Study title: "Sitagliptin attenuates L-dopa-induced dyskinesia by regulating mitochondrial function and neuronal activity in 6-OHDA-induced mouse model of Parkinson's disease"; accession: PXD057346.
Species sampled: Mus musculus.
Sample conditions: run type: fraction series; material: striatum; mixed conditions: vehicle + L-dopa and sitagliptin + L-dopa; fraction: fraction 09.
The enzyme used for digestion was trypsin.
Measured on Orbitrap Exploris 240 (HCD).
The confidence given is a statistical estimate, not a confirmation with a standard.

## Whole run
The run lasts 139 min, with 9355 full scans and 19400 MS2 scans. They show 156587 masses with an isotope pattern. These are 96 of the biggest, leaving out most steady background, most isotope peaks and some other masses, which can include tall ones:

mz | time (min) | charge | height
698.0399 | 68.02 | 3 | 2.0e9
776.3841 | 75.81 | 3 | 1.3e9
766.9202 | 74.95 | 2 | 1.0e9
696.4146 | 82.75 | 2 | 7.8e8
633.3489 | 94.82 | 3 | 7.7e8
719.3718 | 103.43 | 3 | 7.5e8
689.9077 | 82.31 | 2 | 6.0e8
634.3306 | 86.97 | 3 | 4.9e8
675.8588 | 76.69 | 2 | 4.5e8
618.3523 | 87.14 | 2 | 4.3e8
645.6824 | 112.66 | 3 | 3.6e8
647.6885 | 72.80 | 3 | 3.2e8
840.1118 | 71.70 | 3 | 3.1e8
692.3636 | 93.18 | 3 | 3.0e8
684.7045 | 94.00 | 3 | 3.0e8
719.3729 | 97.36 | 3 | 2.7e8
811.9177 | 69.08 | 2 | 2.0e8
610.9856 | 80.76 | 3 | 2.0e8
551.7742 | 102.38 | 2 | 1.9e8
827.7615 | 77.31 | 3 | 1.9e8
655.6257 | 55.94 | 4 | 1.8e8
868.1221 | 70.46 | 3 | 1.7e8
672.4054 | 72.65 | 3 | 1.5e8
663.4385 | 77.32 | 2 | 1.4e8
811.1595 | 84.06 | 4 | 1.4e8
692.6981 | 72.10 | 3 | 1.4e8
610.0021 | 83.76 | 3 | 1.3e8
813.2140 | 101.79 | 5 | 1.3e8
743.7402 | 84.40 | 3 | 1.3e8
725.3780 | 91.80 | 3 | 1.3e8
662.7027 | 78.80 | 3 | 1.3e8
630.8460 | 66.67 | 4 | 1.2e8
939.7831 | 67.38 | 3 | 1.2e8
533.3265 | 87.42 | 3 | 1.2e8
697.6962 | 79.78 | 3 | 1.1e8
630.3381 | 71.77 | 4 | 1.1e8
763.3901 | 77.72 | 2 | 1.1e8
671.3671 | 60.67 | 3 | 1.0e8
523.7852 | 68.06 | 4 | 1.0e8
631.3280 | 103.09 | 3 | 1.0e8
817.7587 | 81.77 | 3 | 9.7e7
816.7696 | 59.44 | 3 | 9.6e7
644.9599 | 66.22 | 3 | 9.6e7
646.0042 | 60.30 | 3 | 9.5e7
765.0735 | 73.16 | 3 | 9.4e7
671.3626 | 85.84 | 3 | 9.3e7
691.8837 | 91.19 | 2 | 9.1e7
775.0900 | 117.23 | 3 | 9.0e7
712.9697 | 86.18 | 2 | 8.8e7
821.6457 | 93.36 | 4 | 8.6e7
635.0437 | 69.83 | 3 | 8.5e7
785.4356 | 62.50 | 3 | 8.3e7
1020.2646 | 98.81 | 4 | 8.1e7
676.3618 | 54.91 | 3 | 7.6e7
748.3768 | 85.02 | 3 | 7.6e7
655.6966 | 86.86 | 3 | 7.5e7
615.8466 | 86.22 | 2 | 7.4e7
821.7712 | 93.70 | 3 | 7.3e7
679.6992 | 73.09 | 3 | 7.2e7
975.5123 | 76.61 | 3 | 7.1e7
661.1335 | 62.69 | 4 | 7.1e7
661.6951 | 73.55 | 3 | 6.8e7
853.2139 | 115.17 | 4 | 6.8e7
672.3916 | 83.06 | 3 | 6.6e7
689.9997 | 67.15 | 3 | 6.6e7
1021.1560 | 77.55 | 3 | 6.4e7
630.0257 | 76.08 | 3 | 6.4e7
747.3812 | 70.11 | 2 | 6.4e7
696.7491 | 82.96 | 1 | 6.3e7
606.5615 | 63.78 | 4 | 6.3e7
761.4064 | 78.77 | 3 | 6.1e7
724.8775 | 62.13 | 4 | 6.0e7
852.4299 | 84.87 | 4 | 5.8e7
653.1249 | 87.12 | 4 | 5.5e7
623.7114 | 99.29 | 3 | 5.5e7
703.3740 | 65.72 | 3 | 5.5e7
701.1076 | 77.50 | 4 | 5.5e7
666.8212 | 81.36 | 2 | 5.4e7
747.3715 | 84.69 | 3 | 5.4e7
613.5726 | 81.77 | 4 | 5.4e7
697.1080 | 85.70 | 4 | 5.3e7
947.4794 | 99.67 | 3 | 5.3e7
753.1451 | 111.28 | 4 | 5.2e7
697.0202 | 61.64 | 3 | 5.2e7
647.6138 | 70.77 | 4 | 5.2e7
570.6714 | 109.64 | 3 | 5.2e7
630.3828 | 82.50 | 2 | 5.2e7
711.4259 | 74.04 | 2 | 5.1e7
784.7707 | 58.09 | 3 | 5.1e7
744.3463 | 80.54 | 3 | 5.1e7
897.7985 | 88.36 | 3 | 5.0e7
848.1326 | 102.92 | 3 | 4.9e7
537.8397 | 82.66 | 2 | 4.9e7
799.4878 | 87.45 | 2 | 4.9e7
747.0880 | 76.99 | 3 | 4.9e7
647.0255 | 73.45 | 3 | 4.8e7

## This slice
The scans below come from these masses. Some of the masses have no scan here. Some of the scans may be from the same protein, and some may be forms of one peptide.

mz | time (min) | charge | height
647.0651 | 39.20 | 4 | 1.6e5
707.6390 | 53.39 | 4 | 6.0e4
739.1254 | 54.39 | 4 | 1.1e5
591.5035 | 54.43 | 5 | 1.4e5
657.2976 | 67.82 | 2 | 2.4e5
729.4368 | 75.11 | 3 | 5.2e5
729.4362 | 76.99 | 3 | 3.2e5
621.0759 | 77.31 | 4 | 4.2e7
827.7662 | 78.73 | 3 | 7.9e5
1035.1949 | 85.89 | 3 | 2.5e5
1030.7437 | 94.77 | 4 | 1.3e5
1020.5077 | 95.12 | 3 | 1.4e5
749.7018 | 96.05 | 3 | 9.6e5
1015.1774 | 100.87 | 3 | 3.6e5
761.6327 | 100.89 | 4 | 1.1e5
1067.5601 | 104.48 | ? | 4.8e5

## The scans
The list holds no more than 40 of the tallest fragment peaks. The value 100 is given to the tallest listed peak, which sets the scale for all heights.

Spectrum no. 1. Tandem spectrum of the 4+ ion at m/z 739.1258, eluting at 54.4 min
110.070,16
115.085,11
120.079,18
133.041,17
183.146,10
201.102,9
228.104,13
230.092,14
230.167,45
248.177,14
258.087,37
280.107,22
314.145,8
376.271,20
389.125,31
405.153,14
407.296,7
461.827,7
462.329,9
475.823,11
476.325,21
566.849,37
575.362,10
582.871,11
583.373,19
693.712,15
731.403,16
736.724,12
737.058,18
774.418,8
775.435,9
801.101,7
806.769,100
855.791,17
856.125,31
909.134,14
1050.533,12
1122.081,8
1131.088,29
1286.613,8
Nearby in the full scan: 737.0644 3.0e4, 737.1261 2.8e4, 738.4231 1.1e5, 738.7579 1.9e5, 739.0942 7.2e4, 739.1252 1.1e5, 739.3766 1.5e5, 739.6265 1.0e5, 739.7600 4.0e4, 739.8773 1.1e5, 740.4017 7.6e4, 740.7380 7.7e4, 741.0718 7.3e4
Peak identities:
376.271: y1
575.362: y3
775.435: y5
566.849: y6^2+
693.712: y12^3+
736.724: y13^3+
774.418: y14^3+
806.769: y15^3+
855.791: y16^3+
909.134: y17^3+
389.125: b3
201.102: a2
405.153: int PC(cam)F
120.079: immonium F
133.041: immonium C(cam)
230.167: tag ion
737.058: y13^3+ isotope
856.125: y16^3+ isotope
Suggested sequence: MPC(cam)FPIESK(tmt)EEEDK(tmt)AEQAK(tmt)
Conf.: 99%

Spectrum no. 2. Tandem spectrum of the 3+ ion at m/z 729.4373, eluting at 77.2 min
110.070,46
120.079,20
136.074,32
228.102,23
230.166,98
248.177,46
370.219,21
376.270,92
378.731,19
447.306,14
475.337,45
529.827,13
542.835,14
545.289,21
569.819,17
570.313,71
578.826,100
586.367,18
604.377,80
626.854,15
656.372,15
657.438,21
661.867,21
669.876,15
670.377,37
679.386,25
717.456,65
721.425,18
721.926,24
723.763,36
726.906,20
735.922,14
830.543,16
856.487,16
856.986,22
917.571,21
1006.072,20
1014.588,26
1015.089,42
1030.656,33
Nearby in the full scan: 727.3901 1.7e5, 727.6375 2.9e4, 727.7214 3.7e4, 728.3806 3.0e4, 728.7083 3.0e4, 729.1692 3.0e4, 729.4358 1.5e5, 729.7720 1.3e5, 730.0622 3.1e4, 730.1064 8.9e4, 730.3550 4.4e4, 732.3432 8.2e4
Peak identities:
376.270: y1
475.337: y2
604.377: y3
717.456: y4
830.543: y5
917.571: y6
1030.656: y7
378.731: b4^2+
578.826: b8^2+
856.487: b13^2+
586.367: y3-H2O
370.219: b4-NH3^2+
569.819: b8-H2O^2+
570.313: b8-NH3^2+
626.854: b9-NH3^2+
669.876: b10-H2O^2+
726.906: b11-NH3^2+
723.763: parent-NH3^3+
230.166: tag ion
856.986: b13^2+ isotope
Suggested sequence: (tmt)-VRRDLATDLSLIEVK(tmt)
Conf.: 99%

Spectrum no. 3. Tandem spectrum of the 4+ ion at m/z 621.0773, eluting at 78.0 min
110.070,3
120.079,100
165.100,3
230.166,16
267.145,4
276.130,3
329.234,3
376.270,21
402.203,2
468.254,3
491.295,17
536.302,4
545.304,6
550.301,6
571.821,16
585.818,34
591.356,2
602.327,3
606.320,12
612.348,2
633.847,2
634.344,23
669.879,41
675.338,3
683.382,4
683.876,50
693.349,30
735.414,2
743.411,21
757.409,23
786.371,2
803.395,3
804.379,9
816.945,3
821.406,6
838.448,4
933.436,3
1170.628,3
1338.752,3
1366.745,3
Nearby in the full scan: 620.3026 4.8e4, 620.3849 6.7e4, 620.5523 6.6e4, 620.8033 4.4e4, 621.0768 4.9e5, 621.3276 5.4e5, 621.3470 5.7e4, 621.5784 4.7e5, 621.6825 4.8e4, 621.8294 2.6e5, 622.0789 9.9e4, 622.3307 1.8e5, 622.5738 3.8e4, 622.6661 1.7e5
Peak identities:
376.270: y1
491.295: y2
606.320: y3
693.349: y4
821.406: y5
329.234: b1
545.304: b3
602.327: b4
550.301: b8^2+
1170.628: b9
585.818: b9^2+
634.344: b10^2+
1366.745: b11
683.876: b11^2+
757.409: b12^2+
675.338: y4-H2O
803.395: y5-H2O
804.379: y5-NH3
402.203: y5-H2O^2+
838.448: b6-NH3
468.254: b7-NH3^2+
1338.752: a11
276.130: int FQ
120.079: immonium F
230.166: tag ion
Suggested sequence: (tmt)-VSEGPRPFAPVFFQSDDK(tmt)
Conf.: 99%

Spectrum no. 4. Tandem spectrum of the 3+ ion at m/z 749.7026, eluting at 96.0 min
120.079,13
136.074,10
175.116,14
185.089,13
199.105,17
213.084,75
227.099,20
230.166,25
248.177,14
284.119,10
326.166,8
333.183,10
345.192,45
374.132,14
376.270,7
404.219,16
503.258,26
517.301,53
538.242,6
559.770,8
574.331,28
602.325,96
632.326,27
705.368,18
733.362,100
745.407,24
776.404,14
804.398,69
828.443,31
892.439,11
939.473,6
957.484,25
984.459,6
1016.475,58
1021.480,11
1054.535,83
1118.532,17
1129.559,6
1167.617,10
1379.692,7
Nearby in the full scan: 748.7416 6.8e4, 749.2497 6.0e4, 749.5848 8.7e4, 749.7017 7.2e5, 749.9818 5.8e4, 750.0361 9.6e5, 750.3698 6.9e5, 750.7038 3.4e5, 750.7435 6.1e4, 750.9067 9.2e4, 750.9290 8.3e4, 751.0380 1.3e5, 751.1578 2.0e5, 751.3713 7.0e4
Peak identities:
175.116: y1
333.183: y3
404.219: y4
517.301: y5
632.326: y6
745.407: y7
892.439: y8
1021.480: y9
1118.532: y10
559.770: y10^2+
345.192: b1
503.258: b3
602.325: b4
733.362: b5
804.398: b6
1016.475: b8
1129.559: b9
828.443: y8-CH4SO
957.484: y9-CH4SO
1054.535: y10-CH4SO
1167.617: y11-CH4SO
1379.692: y13-CH4SO
574.331: a4
705.368: a5
776.404: a6
185.089: int PD-CO
199.105: int PE-CO
213.084: int PD
227.099: int PE
284.119: int APD
326.166: int PDL
374.132: int PEM(ox)
230.166: tag ion
Suggested sequence: (tmt)-N(deam)GTVMAPDLPEM(ox)LDLAGTR
Conf.: 99%

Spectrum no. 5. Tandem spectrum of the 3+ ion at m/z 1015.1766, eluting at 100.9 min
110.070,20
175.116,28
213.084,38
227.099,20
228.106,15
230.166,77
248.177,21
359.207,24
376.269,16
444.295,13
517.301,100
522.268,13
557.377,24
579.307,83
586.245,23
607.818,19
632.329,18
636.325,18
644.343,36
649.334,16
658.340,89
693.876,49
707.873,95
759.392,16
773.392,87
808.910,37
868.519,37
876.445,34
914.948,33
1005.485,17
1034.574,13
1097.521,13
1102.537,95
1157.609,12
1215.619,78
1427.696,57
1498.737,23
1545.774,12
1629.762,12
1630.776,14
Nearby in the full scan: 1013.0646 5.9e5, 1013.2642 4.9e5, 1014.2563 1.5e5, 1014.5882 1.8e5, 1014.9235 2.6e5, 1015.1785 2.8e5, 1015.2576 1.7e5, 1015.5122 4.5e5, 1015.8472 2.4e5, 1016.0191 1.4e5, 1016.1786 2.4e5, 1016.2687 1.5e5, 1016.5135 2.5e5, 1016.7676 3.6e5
Compared with scan 4, this peptide measures about 796.42 Da heavier. The peaks in common include scan 4's y1, y5 and y6.
Peak identities:
175.116: y1
517.301: y5
632.329: y6
876.445: y8
1005.485: y9
1102.537: y10
1215.619: y11
1427.696: y13
1498.737: y14
1629.762: y15
359.207: b1
522.268: b2
1157.609: b5
579.307: b5^2+
607.818: b6^2+
658.340: b7^2+
707.873: b8^2+
1545.774: b9
773.392: b9^2+
808.910: b10^2+
914.948: b12^2+
649.334: b7-H2O^2+
213.084: int PD
227.099: int PE
586.245: int PEMLD
230.166: tag ion
1630.776: y15 isotope
Suggested sequence: (tmt)-EYYK(tmt)N(deam)GTVMAPDLPEMLDLAGTR
Conf.: 98%

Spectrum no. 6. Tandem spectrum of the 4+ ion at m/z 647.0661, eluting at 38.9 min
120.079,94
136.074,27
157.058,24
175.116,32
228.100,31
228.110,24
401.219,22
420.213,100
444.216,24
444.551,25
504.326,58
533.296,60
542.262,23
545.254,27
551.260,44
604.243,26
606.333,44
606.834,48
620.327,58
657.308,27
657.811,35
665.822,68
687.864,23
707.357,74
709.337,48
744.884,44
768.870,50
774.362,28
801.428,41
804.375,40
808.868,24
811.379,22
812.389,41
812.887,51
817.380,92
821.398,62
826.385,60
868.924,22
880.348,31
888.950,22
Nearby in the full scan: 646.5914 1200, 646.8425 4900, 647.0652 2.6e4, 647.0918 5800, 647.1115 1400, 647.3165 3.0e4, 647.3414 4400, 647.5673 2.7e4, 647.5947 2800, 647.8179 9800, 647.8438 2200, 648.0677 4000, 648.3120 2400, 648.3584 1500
Peak identities:
175.116: y1
420.213: y4
533.296: y5
620.327: y6
707.357: y7
821.398: y8
801.428: b6
401.219: b6^2+
665.822: b10^2+
444.216: b10^3+
709.337: b11^2+
826.385: b13^2+
551.260: b13^3+
804.375: y8-NH3
657.308: b10-NH3^2+
774.362: b12-NH3^2+
817.380: b13-H2O^2+
120.079: immonium F
444.551: b10^3+ isotope
657.811: b10-NH3^2+ isotope
Suggested sequence: (tmt)-RGVSGDREEN(deam)SFSLNSSISSAR
Conf.: 75%
Alternative assignments: (tmt)-RGVSGDR(cit)EENSFSLNSSISSAR, probability 10%
The peaks do not settle the modification site.

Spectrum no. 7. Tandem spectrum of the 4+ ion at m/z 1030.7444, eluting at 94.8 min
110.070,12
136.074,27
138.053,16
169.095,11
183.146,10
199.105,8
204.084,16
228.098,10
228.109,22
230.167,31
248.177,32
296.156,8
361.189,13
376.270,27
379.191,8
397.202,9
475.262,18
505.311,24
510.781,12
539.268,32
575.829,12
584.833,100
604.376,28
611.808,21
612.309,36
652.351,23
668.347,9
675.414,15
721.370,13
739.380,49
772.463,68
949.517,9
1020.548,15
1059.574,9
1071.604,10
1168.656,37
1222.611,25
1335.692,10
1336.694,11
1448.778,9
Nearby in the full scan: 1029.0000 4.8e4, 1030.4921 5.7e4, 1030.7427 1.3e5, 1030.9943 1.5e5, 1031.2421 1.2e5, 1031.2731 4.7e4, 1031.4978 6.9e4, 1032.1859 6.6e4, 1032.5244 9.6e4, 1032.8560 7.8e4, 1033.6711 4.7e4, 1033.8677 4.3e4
Peak identities:
376.270: y1
505.311: y2
604.376: y3
675.414: y4
772.463: y5
1071.604: y8
1168.656: y9
584.833: y9^2+
539.268: b3
652.351: b4
739.380: b5
949.517: b7
475.262: b7^2+
1020.548: b8
510.781: b8^2+
1222.611: b10
611.808: b10^2+
1335.692: b11
668.347: b11^2+
1448.778: b12
575.829: y9-H2O^2+
721.370: b5-H2O
361.189: b5-H2O^2+
169.095: int PA
199.105: int PT
296.156: int PPT
397.202: int PPTT
110.070: immonium H
136.074: immonium Y
230.167: tag ion
612.309: b10^2+ isotope
1336.694: b11 isotope
Suggested sequence: (tmt)-GHDLSPLASDILTNTSGSM(ox)DEGDDYLPPTTPAVEK(tmt) picked at isotope +2
Conf.: 50%
Alternative assignments: (tmt)-GHDLSPLASDILTN(deam)TSGSM(ox)DEGDDYLPPTTPAVEK(tmt) picked at isotope +1, probability 40%
A deamidated peptide is hard to tell from a heavier isotope of the unmodified one.

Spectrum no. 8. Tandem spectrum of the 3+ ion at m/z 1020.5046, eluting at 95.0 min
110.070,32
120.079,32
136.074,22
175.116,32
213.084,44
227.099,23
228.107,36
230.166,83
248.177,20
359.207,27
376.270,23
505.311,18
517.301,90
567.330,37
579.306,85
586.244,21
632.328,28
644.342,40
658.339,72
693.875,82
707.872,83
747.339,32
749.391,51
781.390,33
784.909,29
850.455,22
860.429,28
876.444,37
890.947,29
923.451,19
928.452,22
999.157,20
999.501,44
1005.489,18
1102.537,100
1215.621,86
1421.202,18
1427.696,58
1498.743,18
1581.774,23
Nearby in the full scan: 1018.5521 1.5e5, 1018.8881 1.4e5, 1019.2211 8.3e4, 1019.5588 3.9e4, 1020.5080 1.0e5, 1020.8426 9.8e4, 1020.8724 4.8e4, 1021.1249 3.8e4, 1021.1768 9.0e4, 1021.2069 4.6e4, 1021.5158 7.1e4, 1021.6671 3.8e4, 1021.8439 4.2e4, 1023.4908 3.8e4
Relative to scan 5, this peptide measures about 15.98 Da heavier. Shared peaks include that scan's y5, y6, y8, y9, y10, y11, y13 and y14. Shifted by that mass, divided by the ion's charge: that scan's b9^2+ to 781.390.
Peak identities:
175.116: y1
517.301: y5
632.328: y6
876.444: y8
1005.489: y9
1102.537: y10
1215.621: y11
1427.696: y13
1498.743: y14
923.451: y17^2+
359.207: b1
579.306: b5^2+
658.339: b7^2+
707.872: b8^2+
781.390: b9^2+
1581.774: y15-CH4SO
213.084: int PD
227.099: int PE
586.244: int PEMLD
136.074: immonium Y
230.166: tag ion
Suggested sequence: (tmt)-EYYK(tmt)N(deam)GTVM(ox)APDLPEMLDLAGTR
Conf.: 95%

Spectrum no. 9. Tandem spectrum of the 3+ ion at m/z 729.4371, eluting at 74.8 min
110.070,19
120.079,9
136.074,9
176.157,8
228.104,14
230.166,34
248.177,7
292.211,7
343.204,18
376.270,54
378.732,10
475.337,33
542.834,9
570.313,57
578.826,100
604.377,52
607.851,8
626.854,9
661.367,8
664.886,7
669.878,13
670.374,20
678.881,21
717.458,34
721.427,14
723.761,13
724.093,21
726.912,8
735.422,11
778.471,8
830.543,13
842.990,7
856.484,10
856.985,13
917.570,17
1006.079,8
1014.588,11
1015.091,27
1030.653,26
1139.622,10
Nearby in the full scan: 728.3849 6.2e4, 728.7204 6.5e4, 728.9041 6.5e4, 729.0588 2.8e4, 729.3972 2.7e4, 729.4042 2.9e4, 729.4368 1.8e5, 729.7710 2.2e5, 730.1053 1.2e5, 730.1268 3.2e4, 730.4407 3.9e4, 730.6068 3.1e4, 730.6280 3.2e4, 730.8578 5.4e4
The same precursor as scan 2, but 2 min earlier. Shared peaks include scan 2's b13^2+, y1, y2, y3, y4, y5, y6 and y7.
Peak identities:
376.270: y1
475.337: y2
604.377: y3
717.458: y4
830.543: y5
917.570: y6
1030.653: y7
378.732: b4^2+
578.826: b8^2+
678.881: b10^2+
735.422: b11^2+
856.484: b13^2+
1139.622: b8-NH3
570.313: b8-NH3^2+
626.854: b9-NH3^2+
669.878: b10-H2O^2+
670.374: b10-NH3^2+
726.912: b11-NH3^2+
723.761: parent-NH3^3+
230.166: tag ion
724.093: parent-NH3^3+ isotope
856.985: b13^2+ isotope
Suggested sequence: (tmt)-VRRDLATDLSLIEVK(tmt)
Conf.: 99%

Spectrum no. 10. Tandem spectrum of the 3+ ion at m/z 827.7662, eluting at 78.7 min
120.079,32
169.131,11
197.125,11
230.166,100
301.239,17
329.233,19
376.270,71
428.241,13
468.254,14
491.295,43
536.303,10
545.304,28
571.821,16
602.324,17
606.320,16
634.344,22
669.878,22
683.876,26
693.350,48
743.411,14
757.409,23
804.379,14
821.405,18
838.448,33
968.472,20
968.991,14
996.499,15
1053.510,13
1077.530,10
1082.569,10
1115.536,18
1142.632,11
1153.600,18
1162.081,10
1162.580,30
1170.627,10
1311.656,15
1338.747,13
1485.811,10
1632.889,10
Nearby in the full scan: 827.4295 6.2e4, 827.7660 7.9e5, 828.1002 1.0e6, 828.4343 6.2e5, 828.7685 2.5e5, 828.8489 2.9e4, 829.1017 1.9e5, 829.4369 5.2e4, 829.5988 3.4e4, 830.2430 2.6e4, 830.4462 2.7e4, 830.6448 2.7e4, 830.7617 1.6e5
The same neutral mass as scan 3, at another charge. Recurring here: scan 3's b10^2+, b11^2+, b12^2+, y1, y2, y3, y4 and y5.
Peak identities:
376.270: y1
491.295: y2
606.320: y3
693.350: y4
821.405: y5
968.472: y6
1115.536: y7
1311.656: y9
968.991: y15^2+
329.233: b1
545.304: b3
602.324: b4
428.241: b6^2+
1170.627: b9
634.344: b10^2+
683.876: b11^2+
757.409: b12^2+
1053.510: b17^2+
804.379: y5-NH3
838.448: b6-NH3
468.254: b7-NH3^2+
1082.569: b8-NH3
1153.600: b9-NH3
301.239: a1
1142.632: a9
169.131: int PV-CO
197.125: int PV
120.079: immonium F
230.166: tag ion
Suggested sequence: (tmt)-VSEGPRPFAPVFFQSDDK(tmt)
Conf.: 99%

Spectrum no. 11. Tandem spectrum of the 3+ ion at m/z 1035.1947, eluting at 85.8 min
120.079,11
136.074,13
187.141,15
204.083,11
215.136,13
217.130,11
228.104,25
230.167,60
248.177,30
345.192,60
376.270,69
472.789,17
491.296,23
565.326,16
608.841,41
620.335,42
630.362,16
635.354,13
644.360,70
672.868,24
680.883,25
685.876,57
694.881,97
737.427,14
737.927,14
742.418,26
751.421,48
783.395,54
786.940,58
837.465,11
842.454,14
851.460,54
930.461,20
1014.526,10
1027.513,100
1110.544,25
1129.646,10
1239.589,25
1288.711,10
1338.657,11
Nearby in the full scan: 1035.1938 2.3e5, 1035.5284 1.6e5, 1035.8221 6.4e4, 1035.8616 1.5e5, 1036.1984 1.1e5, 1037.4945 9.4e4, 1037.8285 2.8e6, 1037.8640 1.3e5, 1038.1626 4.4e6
Peak identities:
376.270: y1
491.296: y2
620.335: y3
783.395: y4
930.461: y5
1027.513: y6
345.192: b1
472.789: b4^2+
1129.646: b7
565.326: b7^2+
608.841: b8^2+
644.360: b9^2+
694.881: b10^2+
751.421: b11^2+
786.940: b12^2+
851.460: b13^2+
1110.544: y7-CH4SO
1239.589: y8-CH4SO
1338.657: y9-CH4SO
635.354: b9-H2O^2+
685.876: b10-H2O^2+
742.418: b11-H2O^2+
842.454: b13-H2O^2+
187.141: int TI-CO
215.136: int TI
120.079: immonium F
136.074: immonium Y
230.167: tag ion
Suggested sequence: (tmt)-N(deam)K(tmt)LEGAGSATIAEVEM(ox)PFYEDK(tmt)
Conf.: 99%

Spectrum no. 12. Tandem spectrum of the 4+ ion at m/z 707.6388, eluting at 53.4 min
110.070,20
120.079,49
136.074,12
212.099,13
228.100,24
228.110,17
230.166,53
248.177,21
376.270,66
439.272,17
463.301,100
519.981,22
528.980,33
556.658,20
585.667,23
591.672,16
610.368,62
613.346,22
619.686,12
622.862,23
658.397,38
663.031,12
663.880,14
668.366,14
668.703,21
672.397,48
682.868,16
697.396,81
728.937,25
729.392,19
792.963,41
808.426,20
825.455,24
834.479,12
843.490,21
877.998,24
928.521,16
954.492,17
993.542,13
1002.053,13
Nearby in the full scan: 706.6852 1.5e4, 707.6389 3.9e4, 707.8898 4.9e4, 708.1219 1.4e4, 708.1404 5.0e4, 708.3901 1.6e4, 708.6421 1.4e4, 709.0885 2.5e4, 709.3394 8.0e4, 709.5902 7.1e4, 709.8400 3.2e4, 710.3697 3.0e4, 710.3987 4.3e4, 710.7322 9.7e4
Peak identities:
376.270: y1
463.301: y2
610.368: y3
697.396: y4
825.455: y5
954.492: y6
729.392: b4
622.862: b7^2+
672.397: b8^2+
728.937: b9^2+
792.963: b10^2+
528.980: b10^3+
843.490: b11^2+
591.672: b12^3+
1002.053: b14^2+
668.366: b14^3+
808.426: y5-NH3
663.880: b8-NH3^2+
834.479: b11-H2O^2+
877.998: b12-H2O^2+
928.521: b13-H2O^2+
993.542: b14-NH3^2+
120.079: immonium F
230.166: tag ion
668.703: b14^3+ isotope
Suggested sequence: (tmt)-LRDDK(tmt)TGVIQTSTEQSFSK(tmt)
Conf.: 99%

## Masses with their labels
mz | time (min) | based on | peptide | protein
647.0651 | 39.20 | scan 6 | (tmt)-RGVSGDREEN(deam)SFSLNSSISSAR (site uncertain) | Map2
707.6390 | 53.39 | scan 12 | (tmt)-LRDDK(tmt)TGVIQTSTEQSFSK(tmt) | Map2
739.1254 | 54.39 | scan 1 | MPC(cam)FPIESK(tmt)EEEDK(tmt)AEQAK(tmt) | Map2
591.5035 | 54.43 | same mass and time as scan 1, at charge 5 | MPC(cam)FPIESK(tmt)EEEDK(tmt)AEQAK(tmt) | Map2
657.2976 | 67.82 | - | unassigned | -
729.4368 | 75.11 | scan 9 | (tmt)-VRRDLATDLSLIEVK(tmt) | Map2
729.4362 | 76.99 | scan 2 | (tmt)-VRRDLATDLSLIEVK(tmt) | Map2
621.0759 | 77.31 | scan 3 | (tmt)-VSEGPRPFAPVFFQSDDK(tmt) | Map2
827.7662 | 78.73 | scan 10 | (tmt)-VSEGPRPFAPVFFQSDDK(tmt) | Map2
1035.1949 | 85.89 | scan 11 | (tmt)-N(deam)K(tmt)LEGAGSATIAEVEM(ox)PFYEDK(tmt) | Map2
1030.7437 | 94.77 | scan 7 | (tmt)-GHDLSPLASDILTNTSGSM(ox)DEGDDYLPPTTPAVEK(tmt) picked at isotope +2 (uncertain) | Map2
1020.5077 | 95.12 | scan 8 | (tmt)-EYYK(tmt)N(deam)GTVM(ox)APDLPEMLDLAGTR | Map2
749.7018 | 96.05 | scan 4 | (tmt)-N(deam)GTVMAPDLPEM(ox)LDLAGTR | Map2
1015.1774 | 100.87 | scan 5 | (tmt)-EYYK(tmt)N(deam)GTVMAPDLPEMLDLAGTR | Map2
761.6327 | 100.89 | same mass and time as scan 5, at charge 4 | (tmt)-EYYK(tmt)N(deam)GTVMAPDLPEMLDLAGTR | Map2
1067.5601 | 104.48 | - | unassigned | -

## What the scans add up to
- Scans 1, 2, 3, 4, 5, 6, 7, 8, 9, 10, 11 and 12: 9 peptides of Microtubule-associated protein 2 (Map2, P20357). These scans cover residues 332-349, 461-479, 543-564, 722-775, 796-818, 906-920 and 1557-1578 of its 1828 residues.